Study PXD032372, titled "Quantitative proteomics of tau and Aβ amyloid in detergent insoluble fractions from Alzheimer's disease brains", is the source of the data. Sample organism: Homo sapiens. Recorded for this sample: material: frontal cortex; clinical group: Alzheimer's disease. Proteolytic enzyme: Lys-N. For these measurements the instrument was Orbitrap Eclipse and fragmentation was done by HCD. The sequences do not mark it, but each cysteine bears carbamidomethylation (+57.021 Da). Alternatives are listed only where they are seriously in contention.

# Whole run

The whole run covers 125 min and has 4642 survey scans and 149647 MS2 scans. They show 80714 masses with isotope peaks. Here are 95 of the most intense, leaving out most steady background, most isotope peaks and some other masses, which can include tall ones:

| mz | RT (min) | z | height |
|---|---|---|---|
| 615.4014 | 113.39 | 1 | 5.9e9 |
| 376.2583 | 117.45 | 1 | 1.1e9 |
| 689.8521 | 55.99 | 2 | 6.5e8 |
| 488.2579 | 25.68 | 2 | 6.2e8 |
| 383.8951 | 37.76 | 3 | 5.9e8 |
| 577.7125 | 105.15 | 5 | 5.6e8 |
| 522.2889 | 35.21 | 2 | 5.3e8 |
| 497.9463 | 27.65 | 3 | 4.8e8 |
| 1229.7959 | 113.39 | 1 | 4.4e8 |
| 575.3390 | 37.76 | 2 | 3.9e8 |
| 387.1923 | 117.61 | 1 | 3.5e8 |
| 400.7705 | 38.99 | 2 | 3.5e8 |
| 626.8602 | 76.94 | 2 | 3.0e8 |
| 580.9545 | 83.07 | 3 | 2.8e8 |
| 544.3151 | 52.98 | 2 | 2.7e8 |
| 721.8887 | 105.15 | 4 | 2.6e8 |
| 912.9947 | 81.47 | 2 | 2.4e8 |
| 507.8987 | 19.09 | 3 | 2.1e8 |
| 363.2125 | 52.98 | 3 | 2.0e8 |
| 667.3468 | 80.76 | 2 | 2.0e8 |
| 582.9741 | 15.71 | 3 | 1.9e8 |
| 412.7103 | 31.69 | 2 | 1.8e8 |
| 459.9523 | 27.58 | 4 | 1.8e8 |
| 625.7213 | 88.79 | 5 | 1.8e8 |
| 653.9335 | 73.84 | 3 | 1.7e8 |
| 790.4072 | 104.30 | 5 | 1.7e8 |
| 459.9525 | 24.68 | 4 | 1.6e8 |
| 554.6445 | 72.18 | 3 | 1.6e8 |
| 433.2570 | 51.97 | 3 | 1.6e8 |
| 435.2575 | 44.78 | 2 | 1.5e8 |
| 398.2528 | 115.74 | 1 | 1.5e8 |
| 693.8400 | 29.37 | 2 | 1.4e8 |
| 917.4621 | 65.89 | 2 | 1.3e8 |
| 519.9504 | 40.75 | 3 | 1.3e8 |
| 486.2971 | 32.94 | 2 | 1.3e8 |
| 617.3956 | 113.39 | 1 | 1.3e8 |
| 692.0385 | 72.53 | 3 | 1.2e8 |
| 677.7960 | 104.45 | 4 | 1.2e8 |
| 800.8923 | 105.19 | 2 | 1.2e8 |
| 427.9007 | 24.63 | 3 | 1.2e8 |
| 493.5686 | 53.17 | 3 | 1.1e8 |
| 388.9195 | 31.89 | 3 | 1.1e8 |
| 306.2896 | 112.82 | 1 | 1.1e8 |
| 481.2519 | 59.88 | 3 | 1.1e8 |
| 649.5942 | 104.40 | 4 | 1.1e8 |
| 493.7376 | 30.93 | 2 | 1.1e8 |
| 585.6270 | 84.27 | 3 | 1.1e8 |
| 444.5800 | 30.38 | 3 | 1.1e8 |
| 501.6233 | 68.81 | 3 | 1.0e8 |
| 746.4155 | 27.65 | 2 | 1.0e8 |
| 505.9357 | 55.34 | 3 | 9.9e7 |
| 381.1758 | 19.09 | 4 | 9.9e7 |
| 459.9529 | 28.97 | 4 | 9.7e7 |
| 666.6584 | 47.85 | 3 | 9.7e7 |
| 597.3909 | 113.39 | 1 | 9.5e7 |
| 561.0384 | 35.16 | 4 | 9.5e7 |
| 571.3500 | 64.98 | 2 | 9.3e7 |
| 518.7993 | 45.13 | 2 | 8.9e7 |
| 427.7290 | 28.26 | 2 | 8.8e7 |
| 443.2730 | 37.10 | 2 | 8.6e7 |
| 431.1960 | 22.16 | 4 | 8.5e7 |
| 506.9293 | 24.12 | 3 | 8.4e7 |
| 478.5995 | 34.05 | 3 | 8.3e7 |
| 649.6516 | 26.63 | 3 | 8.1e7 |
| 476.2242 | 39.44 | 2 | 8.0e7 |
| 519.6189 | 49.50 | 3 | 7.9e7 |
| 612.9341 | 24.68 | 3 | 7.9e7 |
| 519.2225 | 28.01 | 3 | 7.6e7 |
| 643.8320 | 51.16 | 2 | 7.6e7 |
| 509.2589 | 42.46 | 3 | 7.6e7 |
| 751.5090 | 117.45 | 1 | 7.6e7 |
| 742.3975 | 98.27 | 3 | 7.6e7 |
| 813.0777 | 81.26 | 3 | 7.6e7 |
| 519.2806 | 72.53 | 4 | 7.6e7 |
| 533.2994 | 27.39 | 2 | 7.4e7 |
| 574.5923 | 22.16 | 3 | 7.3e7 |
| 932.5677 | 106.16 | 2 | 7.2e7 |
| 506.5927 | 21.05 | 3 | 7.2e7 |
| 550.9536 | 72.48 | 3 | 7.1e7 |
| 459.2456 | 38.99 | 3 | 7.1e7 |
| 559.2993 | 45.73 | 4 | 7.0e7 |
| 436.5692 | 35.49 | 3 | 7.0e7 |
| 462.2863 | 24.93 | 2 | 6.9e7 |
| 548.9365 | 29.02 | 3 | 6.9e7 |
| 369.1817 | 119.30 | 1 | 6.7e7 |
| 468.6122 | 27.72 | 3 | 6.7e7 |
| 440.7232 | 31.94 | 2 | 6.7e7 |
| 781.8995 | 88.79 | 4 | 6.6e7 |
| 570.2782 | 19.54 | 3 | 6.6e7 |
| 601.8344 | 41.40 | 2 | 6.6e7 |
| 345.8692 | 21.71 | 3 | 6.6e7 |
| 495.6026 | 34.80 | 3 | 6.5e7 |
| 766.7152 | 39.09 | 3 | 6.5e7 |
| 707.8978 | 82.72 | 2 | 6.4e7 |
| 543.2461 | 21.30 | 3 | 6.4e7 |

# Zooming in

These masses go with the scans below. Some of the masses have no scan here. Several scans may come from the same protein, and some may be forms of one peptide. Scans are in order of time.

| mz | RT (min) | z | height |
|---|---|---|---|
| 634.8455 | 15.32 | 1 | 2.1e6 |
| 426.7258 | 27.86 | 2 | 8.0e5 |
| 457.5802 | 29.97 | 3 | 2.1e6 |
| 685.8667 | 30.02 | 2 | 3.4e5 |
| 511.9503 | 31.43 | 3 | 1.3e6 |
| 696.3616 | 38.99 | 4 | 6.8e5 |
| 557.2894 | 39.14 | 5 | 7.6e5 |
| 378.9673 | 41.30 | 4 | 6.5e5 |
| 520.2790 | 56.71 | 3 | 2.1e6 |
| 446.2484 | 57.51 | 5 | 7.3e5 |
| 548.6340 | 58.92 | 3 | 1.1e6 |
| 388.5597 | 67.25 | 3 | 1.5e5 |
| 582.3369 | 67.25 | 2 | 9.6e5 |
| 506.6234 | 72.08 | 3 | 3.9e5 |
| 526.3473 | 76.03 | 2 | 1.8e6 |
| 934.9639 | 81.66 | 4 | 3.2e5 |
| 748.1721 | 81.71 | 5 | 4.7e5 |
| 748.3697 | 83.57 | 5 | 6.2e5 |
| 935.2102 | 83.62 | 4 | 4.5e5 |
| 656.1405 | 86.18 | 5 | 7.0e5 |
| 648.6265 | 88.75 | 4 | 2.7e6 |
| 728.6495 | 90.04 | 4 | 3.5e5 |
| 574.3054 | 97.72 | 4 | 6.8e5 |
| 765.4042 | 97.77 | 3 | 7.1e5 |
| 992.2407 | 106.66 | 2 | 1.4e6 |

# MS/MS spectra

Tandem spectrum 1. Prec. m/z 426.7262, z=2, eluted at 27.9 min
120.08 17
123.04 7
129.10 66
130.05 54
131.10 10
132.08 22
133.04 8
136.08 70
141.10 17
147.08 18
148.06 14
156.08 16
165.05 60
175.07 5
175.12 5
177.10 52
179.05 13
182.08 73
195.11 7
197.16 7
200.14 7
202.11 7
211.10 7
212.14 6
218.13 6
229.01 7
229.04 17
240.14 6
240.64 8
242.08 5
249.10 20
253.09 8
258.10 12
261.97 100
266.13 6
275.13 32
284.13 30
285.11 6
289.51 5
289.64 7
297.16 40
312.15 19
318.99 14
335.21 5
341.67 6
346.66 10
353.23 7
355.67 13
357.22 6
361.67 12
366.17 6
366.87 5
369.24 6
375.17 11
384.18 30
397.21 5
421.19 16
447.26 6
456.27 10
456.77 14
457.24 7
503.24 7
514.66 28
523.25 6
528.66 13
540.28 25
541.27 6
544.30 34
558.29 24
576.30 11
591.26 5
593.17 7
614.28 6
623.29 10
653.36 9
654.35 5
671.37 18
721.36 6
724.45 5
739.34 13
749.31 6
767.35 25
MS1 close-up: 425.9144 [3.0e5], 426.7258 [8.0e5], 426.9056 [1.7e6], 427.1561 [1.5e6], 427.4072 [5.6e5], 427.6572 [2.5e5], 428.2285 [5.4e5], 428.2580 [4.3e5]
Plausible peptides: not identified

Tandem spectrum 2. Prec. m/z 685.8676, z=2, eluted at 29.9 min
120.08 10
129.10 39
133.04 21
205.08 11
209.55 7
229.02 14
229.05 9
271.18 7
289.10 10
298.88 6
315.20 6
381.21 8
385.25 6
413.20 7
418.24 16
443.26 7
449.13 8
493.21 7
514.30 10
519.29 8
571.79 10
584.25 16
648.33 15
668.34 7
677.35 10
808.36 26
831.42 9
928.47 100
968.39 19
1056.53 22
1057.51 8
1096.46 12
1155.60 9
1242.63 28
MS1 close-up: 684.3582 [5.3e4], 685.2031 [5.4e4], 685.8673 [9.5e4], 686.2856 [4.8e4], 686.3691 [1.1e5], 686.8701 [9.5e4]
Plausible peptides: {"KSVQPTSEERIP": 0.99}
Source protein: Septin-9 (SEPTIN9, Q9UHD8)
Peak labels: b3 = 315.20; b4 = 443.26; y4 = 514.30; b10++ = 571.79; parent-NH3++ = 677.35; y7 = 831.42; y8 = 928.47; y9 = 1056.53; y10 = 1155.60; y11 = 1242.63
Looks chimeric with: KAAFTECCQAAD (2+, m/z 686.29): y2 = 205.08; b4 = 418.24; b5 = 519.29; b6 = 648.33; b7 = 808.36; b9 = 1096.46

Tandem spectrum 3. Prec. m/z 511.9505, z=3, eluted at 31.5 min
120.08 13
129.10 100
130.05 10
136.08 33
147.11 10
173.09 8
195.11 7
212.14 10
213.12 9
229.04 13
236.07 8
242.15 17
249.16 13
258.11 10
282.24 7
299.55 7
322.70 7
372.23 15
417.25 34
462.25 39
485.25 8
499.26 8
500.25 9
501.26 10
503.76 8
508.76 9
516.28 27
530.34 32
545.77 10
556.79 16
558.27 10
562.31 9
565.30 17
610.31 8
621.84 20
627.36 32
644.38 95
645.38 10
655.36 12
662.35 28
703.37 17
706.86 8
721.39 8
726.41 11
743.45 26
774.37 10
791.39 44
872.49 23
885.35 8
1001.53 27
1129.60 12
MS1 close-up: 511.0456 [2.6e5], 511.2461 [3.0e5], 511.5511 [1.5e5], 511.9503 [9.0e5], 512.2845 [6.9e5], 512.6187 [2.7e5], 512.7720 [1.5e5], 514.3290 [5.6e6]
Plausible peptides: {"KYLQEEVNINRK": 0.99}
Source protein: Septin-9 (SEPTIN9, Q9UHD8)
Peak labels: y1-H2O = 129.10; immonium Y = 136.08; y1 = 147.11; int. LQ = 242.15; int. QE = 258.11; y5++ = 322.70; y6++ = 372.23; y3 = 417.25; b4-NH3 = 516.28; y4 = 530.34; y9-NH3++ = 556.79; y9++ = 565.30; y10++ = 621.84; y5-NH3 = 627.36; y5 = 644.38; b5 = 662.35; y11++ = 703.37; y6 = 743.45; b6-NH3 = 774.37; b6 = 791.39; y7 = 872.49; y8 = 1001.53; y9 = 1129.60

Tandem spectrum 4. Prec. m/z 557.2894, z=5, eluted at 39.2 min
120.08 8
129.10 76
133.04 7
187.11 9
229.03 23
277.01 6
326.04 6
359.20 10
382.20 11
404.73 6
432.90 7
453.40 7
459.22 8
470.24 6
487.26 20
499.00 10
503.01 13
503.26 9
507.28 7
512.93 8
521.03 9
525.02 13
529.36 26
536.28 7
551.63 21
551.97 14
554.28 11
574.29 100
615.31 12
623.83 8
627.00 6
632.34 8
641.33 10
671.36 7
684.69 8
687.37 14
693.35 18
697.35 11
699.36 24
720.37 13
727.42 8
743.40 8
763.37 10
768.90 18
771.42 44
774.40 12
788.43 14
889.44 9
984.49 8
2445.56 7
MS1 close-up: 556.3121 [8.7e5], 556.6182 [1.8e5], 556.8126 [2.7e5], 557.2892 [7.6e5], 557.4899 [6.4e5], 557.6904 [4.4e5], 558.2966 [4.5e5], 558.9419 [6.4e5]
Plausible peptides: {"KFQDLGVKNSEPSARHVDSLSQRSP": 0.90}
Source protein: Septin-9 (SEPTIN9, Q9UHD8)
Peak labels: immonium F = 120.08; y3 = 359.20; int. KNSE = 459.22; y4-NH3 = 470.24; y4 = 487.26; b9-NH3++ = 507.28; y14+++ = 512.93; y10-H2O++ = 554.28; y5 = 574.29; b5-NH3 = 615.31; b11++ = 623.83; b5 = 632.34; y11++ = 641.33; b6-H2O = 671.36; y6 = 687.37; b19+++ = 699.36; y13++ = 720.37; y14++ = 768.90; b7-NH3 = 771.42; y7 = 774.40; b7 = 788.43; y8 = 889.44

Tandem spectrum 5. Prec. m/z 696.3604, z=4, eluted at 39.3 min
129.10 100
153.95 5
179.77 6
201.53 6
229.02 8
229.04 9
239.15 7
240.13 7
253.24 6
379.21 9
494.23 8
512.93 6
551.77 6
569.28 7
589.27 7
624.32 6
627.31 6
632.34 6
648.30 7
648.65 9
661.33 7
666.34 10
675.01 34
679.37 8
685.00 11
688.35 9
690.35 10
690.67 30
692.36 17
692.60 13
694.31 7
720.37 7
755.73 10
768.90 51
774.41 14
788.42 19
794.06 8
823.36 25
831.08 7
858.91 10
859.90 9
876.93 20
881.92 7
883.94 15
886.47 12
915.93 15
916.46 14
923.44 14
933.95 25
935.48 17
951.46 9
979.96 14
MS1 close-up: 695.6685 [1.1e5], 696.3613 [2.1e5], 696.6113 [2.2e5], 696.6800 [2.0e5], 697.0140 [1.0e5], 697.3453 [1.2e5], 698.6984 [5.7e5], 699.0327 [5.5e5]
The same neutral mass as scan 4, in a different charge state and at about the same time. Recurring here: that scan's b5, b7, y7, y13++, y14++ and y14+++.
Plausible peptides: {"KFQDLGVKNSEPSARHVDSLSQRSP": 0.90}
Source protein: Septin-9 (SEPTIN9, Q9UHD8)
Peak labels: y14+++ = 512.93; b5 = 632.34; y13++ = 720.37; y14++ = 768.90; y7 = 774.41; b7 = 788.42; y16++ = 876.93; y17++ = 933.95

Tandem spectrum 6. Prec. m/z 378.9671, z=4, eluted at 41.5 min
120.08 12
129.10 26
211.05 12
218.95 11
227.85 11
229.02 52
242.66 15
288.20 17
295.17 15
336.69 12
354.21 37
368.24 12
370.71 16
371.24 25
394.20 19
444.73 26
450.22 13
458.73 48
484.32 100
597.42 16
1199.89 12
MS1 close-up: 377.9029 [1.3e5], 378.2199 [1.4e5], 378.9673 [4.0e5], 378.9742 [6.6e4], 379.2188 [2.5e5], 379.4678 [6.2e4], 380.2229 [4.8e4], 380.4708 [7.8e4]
Plausible peptides: {"KKVQLEHLEFLE": 0.80, "anything else": 0.20}
Source protein: 1-phosphatidylinositol 4,5-bisphosphate phosphodiesterase beta-4 (PLCB4, Q15147), if the peptide is right
Peak labels: immonium F = 120.08; b2++ = 129.10; b4++ = 242.66; y6++ = 394.20; y7++ = 458.73; b4 = 484.32; b5 = 597.42

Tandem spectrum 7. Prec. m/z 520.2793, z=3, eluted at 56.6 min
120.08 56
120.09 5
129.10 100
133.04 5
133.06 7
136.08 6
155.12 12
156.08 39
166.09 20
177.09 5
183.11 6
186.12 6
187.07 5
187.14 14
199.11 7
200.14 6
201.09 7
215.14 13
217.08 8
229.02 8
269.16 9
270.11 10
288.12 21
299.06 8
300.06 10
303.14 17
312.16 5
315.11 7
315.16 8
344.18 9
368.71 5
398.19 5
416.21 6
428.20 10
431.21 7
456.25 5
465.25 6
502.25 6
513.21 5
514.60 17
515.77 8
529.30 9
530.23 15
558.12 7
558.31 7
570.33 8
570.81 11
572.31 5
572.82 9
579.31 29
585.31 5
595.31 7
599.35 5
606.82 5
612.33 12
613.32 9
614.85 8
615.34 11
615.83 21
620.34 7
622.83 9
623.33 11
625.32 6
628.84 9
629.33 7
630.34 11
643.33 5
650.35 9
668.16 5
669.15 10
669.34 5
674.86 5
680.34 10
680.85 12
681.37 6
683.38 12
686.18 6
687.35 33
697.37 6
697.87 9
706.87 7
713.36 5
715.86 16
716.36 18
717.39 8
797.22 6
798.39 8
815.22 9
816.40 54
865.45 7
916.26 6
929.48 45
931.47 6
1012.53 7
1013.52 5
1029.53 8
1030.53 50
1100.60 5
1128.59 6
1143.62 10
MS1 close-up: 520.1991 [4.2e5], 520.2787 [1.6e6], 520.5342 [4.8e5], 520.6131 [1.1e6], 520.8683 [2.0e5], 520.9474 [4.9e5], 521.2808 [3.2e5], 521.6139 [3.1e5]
Plausible peptides: {"KADTLTLEERVHF": 0.99}
Source protein: Septin-9 (SEPTIN9, Q9UHD8)
Peak labels: immonium F = 120.08; y1 = 166.09; b2-NH3 = 183.11; int. AD = 187.07; int. TL-CO = 187.14; b2 = 200.14; int. TL = 215.14; int. DT = 217.08; int. ADT-H2O = 270.11; int. ADT = 288.12; y2 = 303.14; b3 = 315.16; y5++ = 344.18; b4 = 416.21; int. DTLT = 431.21; y7++ = 465.25; parent-NH3+++ = 514.60; y8++ = 515.77; b5 = 529.30; y4 = 558.31; y9++ = 572.31; b10++ = 579.31; b6-H2O = 612.33; b6-NH3 = 613.32; b11-NH3++ = 620.34; y10++ = 622.83; b11++ = 628.84; b6 = 630.34; y5-H2O = 669.34; y11++ = 680.34; y5 = 687.35; b12++ = 697.37; y12++ = 715.86; y12++ isotope = 716.36; y6-H2O = 798.39; y6 = 816.40; y7 = 929.48; y8-H2O = 1012.53; y8 = 1030.53; y9 = 1143.62

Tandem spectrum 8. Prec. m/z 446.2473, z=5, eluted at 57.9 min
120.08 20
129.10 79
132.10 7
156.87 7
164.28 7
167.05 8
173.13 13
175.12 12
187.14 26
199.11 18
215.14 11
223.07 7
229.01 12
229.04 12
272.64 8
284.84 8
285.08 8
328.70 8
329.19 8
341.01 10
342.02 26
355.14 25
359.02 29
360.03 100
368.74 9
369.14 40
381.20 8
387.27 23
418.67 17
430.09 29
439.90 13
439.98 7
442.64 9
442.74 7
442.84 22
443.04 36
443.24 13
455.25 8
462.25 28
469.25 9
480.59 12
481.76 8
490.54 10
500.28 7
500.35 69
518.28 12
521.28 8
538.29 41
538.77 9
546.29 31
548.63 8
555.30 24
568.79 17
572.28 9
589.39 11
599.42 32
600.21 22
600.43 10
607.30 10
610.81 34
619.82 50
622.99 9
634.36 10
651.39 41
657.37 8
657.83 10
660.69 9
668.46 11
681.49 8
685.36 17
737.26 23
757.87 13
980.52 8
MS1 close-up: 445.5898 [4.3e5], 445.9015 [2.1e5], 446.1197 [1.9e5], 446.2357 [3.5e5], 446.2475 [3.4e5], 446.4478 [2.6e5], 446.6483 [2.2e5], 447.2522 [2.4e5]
Plausible peptides: {"KTIEIKSITHDIEEKGVRM": 0.90}
Source protein: Septin-9 (SEPTIN9, Q9UHD8)
Peak labels: parent-H2O^5 = 442.64; parent-NH3^5 = 442.84; parent-NH3^5 isotope = 443.04; b4-NH3 = 455.25; y4 = 462.25; y9++ = 538.77; y10++ = 607.30; y11++ = 657.83; y13++ = 757.87

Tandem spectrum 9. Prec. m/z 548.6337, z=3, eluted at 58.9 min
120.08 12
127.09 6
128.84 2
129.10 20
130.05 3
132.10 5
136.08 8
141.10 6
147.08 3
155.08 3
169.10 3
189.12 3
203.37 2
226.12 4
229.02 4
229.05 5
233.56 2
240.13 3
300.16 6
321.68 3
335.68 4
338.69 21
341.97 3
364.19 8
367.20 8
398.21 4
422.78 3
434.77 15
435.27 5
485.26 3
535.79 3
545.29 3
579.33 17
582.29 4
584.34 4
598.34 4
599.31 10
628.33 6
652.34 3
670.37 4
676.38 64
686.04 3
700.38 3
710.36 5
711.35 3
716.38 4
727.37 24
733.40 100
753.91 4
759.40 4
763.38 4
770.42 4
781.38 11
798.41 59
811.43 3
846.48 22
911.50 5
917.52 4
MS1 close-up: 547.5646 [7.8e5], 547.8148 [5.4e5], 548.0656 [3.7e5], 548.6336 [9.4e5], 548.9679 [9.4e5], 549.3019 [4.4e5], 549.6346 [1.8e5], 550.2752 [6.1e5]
Plausible peptides: {"KQVENAGAIGPSRFGL": 0.99}
Source protein: Septin-9 (SEPTIN9, Q9UHD8)
Peak labels: b2-H2O++ = 120.08; int. GP-CO = 127.09; y1 = 132.10; int. GP = 155.08; y2 = 189.12; b2-NH3 = 240.13; b5++ = 300.16; b6++ = 335.68; y6++ = 338.69; b7++ = 364.19; y7++ = 367.20; int. GPSR = 398.21; b4 = 485.26; int. PSRFG = 545.29; y5 = 579.33; b5-NH3 = 582.29; b5 = 599.31; b6-H2O = 652.34; y6 = 676.38; y7-NH3 = 716.38; b7 = 727.37; y7 = 733.40; b8-NH3 = 781.38; b8 = 798.41; y8 = 846.48; b9 = 911.50; y9 = 917.52

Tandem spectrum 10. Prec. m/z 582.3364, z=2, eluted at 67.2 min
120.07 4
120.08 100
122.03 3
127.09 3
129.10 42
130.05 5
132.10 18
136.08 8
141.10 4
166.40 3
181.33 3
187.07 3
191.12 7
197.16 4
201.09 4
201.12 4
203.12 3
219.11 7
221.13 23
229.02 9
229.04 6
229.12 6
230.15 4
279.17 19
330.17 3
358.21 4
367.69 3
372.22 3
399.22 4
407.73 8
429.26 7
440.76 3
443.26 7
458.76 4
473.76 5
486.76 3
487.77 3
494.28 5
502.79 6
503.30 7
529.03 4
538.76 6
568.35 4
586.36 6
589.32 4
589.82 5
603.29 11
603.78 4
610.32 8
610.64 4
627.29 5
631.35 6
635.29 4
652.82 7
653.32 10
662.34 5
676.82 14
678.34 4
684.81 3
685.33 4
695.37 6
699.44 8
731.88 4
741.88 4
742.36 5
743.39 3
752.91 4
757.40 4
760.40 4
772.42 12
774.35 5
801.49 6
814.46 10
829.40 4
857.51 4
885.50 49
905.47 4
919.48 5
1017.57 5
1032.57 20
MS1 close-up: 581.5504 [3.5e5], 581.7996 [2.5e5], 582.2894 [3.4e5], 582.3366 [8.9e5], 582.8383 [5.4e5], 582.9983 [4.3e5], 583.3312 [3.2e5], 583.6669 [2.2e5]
Plausible peptides: {"KKISELDAFL": 0.99}
Source protein: Proteasome activator complex subunit 1 (PSME1, Q06323)
Peak labels: immonium F = 120.08; y1 = 132.10; y2 = 279.17; b7-NH3++ = 399.22; b7++ = 407.73; b8++ = 443.26; b5-H2O = 568.35; b5 = 586.36; b6 = 699.44; b7 = 814.46; a8 = 857.51; b8 = 885.50; y9-H2O = 1017.57; b9 = 1032.57

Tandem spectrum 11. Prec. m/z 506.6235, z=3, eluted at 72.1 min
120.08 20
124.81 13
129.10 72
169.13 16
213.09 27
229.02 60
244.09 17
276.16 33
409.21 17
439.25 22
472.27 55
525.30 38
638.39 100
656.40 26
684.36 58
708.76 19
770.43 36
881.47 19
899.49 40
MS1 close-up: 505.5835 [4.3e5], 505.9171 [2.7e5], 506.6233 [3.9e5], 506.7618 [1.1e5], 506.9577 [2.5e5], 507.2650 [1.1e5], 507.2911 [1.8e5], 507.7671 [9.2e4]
Plausible peptides: {"KAPLDIPVPDPVKE": 0.90}
Source protein: Proteasome activator complex subunit 1 (PSME1, Q06323)
Peak labels: int. PD = 213.09; y2 = 276.16; int. PVPD = 409.21; int. PLDI = 439.25; y4 = 472.27; b5 = 525.30; b6 = 638.39; y6 = 684.36

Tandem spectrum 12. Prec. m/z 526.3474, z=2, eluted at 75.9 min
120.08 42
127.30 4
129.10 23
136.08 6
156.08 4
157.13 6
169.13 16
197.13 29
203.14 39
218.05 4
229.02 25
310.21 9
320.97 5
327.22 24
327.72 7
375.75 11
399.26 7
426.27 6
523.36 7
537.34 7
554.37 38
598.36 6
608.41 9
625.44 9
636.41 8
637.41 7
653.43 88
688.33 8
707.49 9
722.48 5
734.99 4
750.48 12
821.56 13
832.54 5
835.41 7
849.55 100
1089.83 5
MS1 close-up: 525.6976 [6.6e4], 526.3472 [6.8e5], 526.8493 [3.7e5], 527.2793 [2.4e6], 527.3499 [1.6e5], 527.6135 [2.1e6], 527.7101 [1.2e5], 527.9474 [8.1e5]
Plausible peptides: {"KVVNIVPVIA": 0.90}
Source protein: Septin-9 (SEPTIN9, Q9UHD8)
Peak labels: int. VP-CO = 169.13; int. VP = 197.13; y2 = 203.14; b3-NH3 = 310.21; b6++ = 327.22; b7++ = 375.75; y4 = 399.26; int. VVNI = 426.27; b5-NH3 = 537.34; b5 = 554.37; a6 = 625.44; b6-NH3 = 636.41; b6 = 653.43; b7 = 750.48; a8 = 821.56; b8 = 849.55

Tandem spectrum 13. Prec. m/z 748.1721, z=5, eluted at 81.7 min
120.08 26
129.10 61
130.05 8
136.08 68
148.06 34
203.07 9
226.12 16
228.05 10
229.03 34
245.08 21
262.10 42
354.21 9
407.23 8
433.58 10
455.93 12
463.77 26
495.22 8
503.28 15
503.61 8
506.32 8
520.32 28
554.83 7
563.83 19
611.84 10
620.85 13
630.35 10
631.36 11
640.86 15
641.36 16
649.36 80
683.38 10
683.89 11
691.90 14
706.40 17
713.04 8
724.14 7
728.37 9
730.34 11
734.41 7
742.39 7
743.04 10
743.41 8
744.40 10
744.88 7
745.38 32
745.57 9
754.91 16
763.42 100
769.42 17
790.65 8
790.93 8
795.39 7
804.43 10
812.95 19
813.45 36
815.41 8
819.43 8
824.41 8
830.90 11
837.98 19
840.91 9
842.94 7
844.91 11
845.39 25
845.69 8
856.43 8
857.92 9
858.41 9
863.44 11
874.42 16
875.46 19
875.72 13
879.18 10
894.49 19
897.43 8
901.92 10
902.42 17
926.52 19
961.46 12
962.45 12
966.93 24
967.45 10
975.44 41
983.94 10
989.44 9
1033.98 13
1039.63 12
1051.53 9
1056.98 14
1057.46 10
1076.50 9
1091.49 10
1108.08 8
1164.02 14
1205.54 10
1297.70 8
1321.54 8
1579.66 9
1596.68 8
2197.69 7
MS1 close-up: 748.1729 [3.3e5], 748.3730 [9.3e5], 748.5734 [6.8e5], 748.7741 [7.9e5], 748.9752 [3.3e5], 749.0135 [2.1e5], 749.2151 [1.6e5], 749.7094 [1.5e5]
Plausible peptides: {"KQRITADLLSNGIDVYPQKEFDEDSEDRLVNE": 0.99}
Source protein: Septin-9 (SEPTIN9, Q9UHD8)
Peak labels: b2-H2O++ = 120.08; y1-H2O = 130.05; immonium Y = 136.08; y1 = 148.06; int. DS = 203.07; int. PQ = 226.12; y2-NH3 = 245.08; y2 = 262.10; int. PQK = 354.21; b7++ = 407.23; b8++ = 463.77; b9++ = 520.32; b10-H2O++ = 554.83; b10++ = 563.83; b11-H2O++ = 611.84; b11++ = 620.85; y5 = 630.35; b12-NH3++ = 640.86; b12++ = 649.36; y6-NH3 = 728.37; y6 = 745.38; b14-NH3++ = 754.91; b14++ = 763.42; b15-NH3++ = 804.43; b15++ = 812.95; b7 = 813.45; y7-H2O = 856.43; y7 = 874.42; b16++ = 894.49; b8 = 926.52; y8 = 961.46; y16-NH3++ = 966.93; y16++ = 975.44; b9 = 1039.63; y17++ = 1056.98; y9 = 1076.50; y19++ = 1164.02; y10 = 1205.54; b12 = 1297.70; y13-NH3 = 1579.66; y13 = 1596.68

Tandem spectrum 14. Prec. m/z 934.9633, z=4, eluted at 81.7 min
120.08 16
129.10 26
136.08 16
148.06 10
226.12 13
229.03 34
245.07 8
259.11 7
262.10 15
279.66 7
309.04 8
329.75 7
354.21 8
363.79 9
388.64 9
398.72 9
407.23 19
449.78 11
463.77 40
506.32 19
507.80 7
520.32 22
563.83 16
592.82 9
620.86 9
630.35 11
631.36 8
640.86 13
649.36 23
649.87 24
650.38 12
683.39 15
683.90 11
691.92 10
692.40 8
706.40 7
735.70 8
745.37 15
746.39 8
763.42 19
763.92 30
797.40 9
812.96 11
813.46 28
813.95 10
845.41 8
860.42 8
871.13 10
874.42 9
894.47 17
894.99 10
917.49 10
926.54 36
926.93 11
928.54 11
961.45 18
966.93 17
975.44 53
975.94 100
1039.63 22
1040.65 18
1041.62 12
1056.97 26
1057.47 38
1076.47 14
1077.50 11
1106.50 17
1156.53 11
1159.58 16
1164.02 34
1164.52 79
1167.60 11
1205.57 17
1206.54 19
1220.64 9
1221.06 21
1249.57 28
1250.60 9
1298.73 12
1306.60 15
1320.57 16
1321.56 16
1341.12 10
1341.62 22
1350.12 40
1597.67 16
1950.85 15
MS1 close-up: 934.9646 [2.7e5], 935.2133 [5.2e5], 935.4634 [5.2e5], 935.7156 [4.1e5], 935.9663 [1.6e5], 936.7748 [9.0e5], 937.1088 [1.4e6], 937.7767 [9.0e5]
Same neutral mass as scan 13, in a different charge state and at about the same time. Recurring here: scan 13's y1, y2, y5, y7, y8, y16++, y17++ and y19++.
Plausible peptides: {"KQRITADLLSNGIDVYPQKEFDEDSEDRLVNE": 0.99}
Source protein: Septin-9 (SEPTIN9, Q9UHD8)
Peak labels: b2-H2O++ = 120.08; immonium Y = 136.08; y1 = 148.06; y2-NH3 = 245.07; int. SNG = 259.11; y2 = 262.10; int. PQK = 354.21; b7-NH3++ = 398.72; b7++ = 407.23; b8++ = 463.77; b9++ = 520.32; b10++ = 563.83; b11++ = 620.86; y5 = 630.35; b12-NH3++ = 640.86; b12++ = 649.36; b12++ isotope = 649.87; b14++ = 763.42; b14++ isotope = 763.92; b15++ = 812.96; b7 = 813.46; y7 = 874.42; b8 = 926.54; y15++ = 926.93; y8 = 961.45; y16-NH3++ = 966.93; y16++ = 975.44; y16++ isotope = 975.94; b9 = 1039.63; y17++ = 1056.97; y17++ isotope = 1057.47; y9 = 1076.47; y18++ = 1106.50; y19++ = 1164.02; y19++ isotope = 1164.52; y11 = 1320.57; y11 isotope = 1321.56; y23-NH3++ = 1341.12; y23-NH3++ isotope = 1341.62

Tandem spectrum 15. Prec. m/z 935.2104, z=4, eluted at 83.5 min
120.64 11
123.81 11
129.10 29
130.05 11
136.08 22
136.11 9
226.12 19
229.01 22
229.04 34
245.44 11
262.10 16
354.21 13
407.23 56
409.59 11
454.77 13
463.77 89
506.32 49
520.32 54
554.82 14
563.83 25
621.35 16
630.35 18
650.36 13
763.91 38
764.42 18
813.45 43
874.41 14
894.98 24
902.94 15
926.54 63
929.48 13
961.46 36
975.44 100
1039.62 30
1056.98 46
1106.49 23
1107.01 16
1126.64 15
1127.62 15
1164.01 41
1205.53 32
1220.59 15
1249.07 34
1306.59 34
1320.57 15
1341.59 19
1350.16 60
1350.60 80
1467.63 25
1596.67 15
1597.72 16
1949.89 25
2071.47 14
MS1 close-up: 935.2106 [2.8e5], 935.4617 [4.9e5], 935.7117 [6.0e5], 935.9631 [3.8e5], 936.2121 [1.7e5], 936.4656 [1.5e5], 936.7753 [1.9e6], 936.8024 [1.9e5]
Against scan 13, the neutral mass is about 0.99 Da heavier. Shared peaks include scan 13's y5, y7, y8, y10, y13, y16++, y17++ and y19++. Moved by the same mass, divided by the ion's charge: that scan's b11++ to 621.35, b14++ to 763.91, b16++ to 894.98.
Plausible peptides: {"KQRITADLLSN[+0.9840]GIDVYPQKEFDEDSEDRLVNE": 0.98}
Source protein: Septin-9 (SEPTIN9, Q9UHD8)
Peak labels: y1-H2O = 130.05; immonium Y = 136.08; int. PQ = 226.12; y2 = 262.10; int. PQK = 354.21; b7++ = 407.23; b8-H2O++ = 454.77; b8++ = 463.77; b9++ = 520.32; b10-H2O++ = 554.82; b10++ = 563.83; b11++ = 621.35; y5 = 630.35; b14++ = 763.91; b7 = 813.45; y7 = 874.41; b16++ = 894.98; b8 = 926.54; y8 = 961.46; y16++ = 975.44; b9 = 1039.62; y17++ = 1056.98; y18++ = 1106.49; b10 = 1126.64; y19++ = 1164.01; y10 = 1205.53; y21++ = 1249.07; y22++ = 1306.59; y11 = 1320.57; y23-NH3++ = 1341.59; y12 = 1467.63; y13 = 1596.67; y28-H2O++ = 1597.72; y16 = 1949.89

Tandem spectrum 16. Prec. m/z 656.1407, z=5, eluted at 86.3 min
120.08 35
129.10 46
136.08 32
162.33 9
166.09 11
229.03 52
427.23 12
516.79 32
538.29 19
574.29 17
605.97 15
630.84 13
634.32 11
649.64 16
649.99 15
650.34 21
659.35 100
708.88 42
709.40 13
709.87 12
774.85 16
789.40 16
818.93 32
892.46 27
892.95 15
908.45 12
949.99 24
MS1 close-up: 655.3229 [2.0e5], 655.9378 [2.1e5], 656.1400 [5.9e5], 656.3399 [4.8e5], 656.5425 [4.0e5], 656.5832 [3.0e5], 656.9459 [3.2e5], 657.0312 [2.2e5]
Plausible peptides: {"KQAPASRN[+0.9840]EKAPVDFGYVGIDSILEQMRR": 0.65, "KQ[+0.9840]APASRNEKAPVDFGYVGIDSILEQMRR": 0.20, "anything else": 0.15}
Source protein: Septin-9 (SEPTIN9, Q9UHD8)
Peak labels, taking the likeliest candidate: b2-H2O++ = 120.08; immonium Y = 136.08; b12+++ = 427.23; y8++ = 516.79; y10++ = 630.84; y11-H2O++ = 650.34; y11++ = 659.35; y12++ = 708.88; y14++ = 818.93; y15++ = 892.46

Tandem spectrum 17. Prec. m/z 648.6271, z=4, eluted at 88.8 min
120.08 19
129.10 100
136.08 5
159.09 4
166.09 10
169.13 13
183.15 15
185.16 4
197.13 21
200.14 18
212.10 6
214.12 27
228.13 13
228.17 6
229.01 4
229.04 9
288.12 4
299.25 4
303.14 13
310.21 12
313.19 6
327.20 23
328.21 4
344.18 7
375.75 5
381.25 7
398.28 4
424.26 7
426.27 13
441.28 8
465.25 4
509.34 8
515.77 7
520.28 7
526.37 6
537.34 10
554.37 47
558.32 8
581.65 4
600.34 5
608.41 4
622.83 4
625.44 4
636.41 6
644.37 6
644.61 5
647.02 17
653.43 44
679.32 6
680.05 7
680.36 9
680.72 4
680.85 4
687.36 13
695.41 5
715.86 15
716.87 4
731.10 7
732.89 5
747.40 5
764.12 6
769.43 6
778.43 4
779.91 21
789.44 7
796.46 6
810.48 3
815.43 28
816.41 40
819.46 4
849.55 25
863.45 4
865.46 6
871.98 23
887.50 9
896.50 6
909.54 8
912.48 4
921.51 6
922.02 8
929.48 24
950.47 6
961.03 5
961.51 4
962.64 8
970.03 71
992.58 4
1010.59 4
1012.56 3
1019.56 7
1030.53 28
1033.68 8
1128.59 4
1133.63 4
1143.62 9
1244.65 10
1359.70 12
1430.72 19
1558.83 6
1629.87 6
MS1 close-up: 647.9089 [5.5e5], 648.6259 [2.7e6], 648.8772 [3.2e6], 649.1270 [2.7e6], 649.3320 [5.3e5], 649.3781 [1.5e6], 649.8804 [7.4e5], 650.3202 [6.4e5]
Compared with scan 7, the neutral mass is about 1032.66 Da heavier. Shared peaks include scan 7's y6, y7, y7++, y8, y8++, y9, y10++ and y12++.
Plausible peptides: {"KVVNIVPVIAKADTLTLEERVHF": 0.99}
Source protein: Septin-9 (SEPTIN9, Q9UHD8)
Peak labels: immonium F = 120.08; y1 = 166.09; int. VP-CO = 169.13; int. VP = 197.13; int. AK = 200.14; int. VN = 214.12; int. NI = 228.13; b2 = 228.17; int. ADT = 288.12; a3 = 299.25; y2 = 303.14; b3-NH3 = 310.21; int. VVN = 313.19; y5++ = 344.18; b7++ = 375.75; int. PVIA = 381.25; b4-NH3 = 424.26; int. VVNI = 426.27; b4 = 441.28; y7++ = 465.25; int. PVIAK = 509.34; y8++ = 515.77; y13+++ = 520.28; a5 = 526.37; b5-NH3 = 537.34; b5 = 554.37; y4 = 558.32; y15+++ = 581.65; y10++ = 622.83; a6 = 625.44; b6-NH3 = 636.41; parent-NH3++++ = 644.37; parent-NH3++++ isotope = 644.61; y17+++ = 647.02; b6 = 653.43; y18+++ = 680.05; y5 = 687.36; y12++ = 715.86; y13++ = 779.91; y14++ = 815.43; y6 = 816.41; b8 = 849.55; y15++ = 871.98; y16++ = 921.51; y7 = 929.48; y17-H2O++ = 961.03; y17-NH3++ = 961.51; b9 = 962.64; y17++ = 970.03; y18++ = 1019.56; y8 = 1030.53; b10 = 1033.68; y9 = 1143.62; y10 = 1244.65; y11 = 1359.70; y12 = 1430.72; y13 = 1558.83; y14 = 1629.87

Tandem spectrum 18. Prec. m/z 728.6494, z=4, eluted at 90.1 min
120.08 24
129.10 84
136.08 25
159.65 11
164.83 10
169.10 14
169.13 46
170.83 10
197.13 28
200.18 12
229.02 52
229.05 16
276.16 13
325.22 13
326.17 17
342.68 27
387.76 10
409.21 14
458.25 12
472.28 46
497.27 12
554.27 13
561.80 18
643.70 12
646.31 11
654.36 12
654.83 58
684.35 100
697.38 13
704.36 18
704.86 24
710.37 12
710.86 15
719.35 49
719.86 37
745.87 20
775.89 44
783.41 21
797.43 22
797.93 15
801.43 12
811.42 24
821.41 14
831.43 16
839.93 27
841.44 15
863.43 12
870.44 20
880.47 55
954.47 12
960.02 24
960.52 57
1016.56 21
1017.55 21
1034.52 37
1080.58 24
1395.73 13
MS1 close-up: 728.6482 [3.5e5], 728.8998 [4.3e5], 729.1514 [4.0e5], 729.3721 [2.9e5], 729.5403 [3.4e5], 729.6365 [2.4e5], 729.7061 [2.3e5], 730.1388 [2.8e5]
Against scan 11, the neutral mass is about 1393.72 Da heavier. Shared peaks include that scan's y2, y4 and y6.
Plausible peptides: {"KEPALNEANLSNLKAPLDIPVPDPVKE": 0.90}
Source protein: Proteasome activator complex subunit 1 (PSME1, Q06323)
Peak labels: b3-H2O++ = 169.10; y2 = 276.16; int. PVK = 325.22; int. PLD = 326.17; y6++ = 342.68; b4-NH3 = 409.21; y4 = 472.28; y6 = 684.35; y7 = 783.41; b15++ = 797.43; y8 = 880.47; b18++ = 960.02; b19++ = 1016.56

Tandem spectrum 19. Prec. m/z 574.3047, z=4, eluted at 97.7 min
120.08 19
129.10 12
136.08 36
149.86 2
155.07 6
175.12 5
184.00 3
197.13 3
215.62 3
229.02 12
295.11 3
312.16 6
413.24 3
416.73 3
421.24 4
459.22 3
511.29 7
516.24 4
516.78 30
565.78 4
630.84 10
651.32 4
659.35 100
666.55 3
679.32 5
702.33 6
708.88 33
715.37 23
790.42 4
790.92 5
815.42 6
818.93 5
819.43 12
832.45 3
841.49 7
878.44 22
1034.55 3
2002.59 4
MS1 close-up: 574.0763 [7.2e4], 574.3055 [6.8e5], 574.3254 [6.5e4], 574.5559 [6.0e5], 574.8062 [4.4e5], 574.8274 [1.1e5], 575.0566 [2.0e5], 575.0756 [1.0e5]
Plausible peptides: {"KAPVDFGYVGIDSILEQMRR": 0.90}
Source protein: Septin-9 (SEPTIN9, Q9UHD8)
Peak labels: immonium F = 120.08; immonium Y = 136.08; y1 = 175.12; int. PV = 197.13; int. PVD = 312.16; y6++ = 416.73; b5 = 511.29; y8++ = 516.78; y9-NH3++ = 565.78; y10++ = 630.84; y11++ = 659.35; y5-NH3 = 702.33; y12++ = 708.88; b7 = 715.37; y13++ = 790.42; y13++ isotope = 790.92; y6-NH3 = 815.42; y14++ = 818.93; y6 = 832.45; b8 = 878.44

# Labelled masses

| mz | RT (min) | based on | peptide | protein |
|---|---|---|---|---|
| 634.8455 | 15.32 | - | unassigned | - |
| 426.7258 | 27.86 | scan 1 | unassigned | - |
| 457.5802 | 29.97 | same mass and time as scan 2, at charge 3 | KSVQPTSEERIP | SEPTIN9 |
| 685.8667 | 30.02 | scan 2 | KSVQPTSEERIP | SEPTIN9 |
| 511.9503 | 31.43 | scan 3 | KYLQEEVNINRK | SEPTIN9 |
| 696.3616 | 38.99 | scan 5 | KFQDLGVKNSEPSARHVDSLSQRSP | SEPTIN9 |
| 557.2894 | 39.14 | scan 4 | KFQDLGVKNSEPSARHVDSLSQRSP | SEPTIN9 |
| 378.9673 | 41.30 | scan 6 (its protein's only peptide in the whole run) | KKVQLEHLEFLE (uncertain) | PLCB4, if the peptide is right (rests on one peptide) |
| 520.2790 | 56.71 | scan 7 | KADTLTLEERVHF | SEPTIN9 |
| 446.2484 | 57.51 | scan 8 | KTIEIKSITHDIEEKGVRM | SEPTIN9 |
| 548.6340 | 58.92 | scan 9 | KQVENAGAIGPSRFGL | SEPTIN9 |
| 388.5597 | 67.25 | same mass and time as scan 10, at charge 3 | KKISELDAFL | PSME1 |
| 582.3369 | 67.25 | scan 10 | KKISELDAFL | PSME1 |
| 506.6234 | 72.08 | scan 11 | KAPLDIPVPDPVKE | PSME1 |
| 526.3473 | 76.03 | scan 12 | KVVNIVPVIA | SEPTIN9 |
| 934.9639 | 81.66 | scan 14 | KQRITADLLSNGIDVYPQKEFDEDSEDRLVNE | SEPTIN9 |
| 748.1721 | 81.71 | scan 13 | KQRITADLLSNGIDVYPQKEFDEDSEDRLVNE | SEPTIN9 |
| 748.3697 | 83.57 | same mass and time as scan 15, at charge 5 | KQRITADLLSN[+0.9840]GIDVYPQKEFDEDSEDRLVNE | SEPTIN9 |
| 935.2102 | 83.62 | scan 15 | KQRITADLLSN[+0.9840]GIDVYPQKEFDEDSEDRLVNE | SEPTIN9 |
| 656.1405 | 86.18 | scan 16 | KQAPASRN[+0.9840]EKAPVDFGYVGIDSILEQMRR (uncertain) | SEPTIN9 |
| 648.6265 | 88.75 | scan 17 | KVVNIVPVIAKADTLTLEERVHF | SEPTIN9 |
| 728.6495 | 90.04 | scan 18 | KEPALNEANLSNLKAPLDIPVPDPVKE | PSME1 |
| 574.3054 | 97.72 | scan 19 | KAPVDFGYVGIDSILEQMRR | SEPTIN9 |
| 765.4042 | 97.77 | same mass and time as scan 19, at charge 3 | KAPVDFGYVGIDSILEQMRR | SEPTIN9 |
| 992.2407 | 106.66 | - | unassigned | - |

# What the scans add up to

- Scans 2, 3, 4, 5, 7, 8, 9, 12, 13, 14, 15, 16, 17 and 19: 11 peptides of Septin-9 (SEPTIN9, Q9UHD8). These scans cover residues 62-86, 117-132, 262-290, 326-356, 389-400 and 435-489 of its 586 residues.
- Scans 10, 11 and 18: 3 peptides of Proteasome activator complex subunit 1 (PSME1, Q06323). These scans cover residues 35-71 of its 249 residues.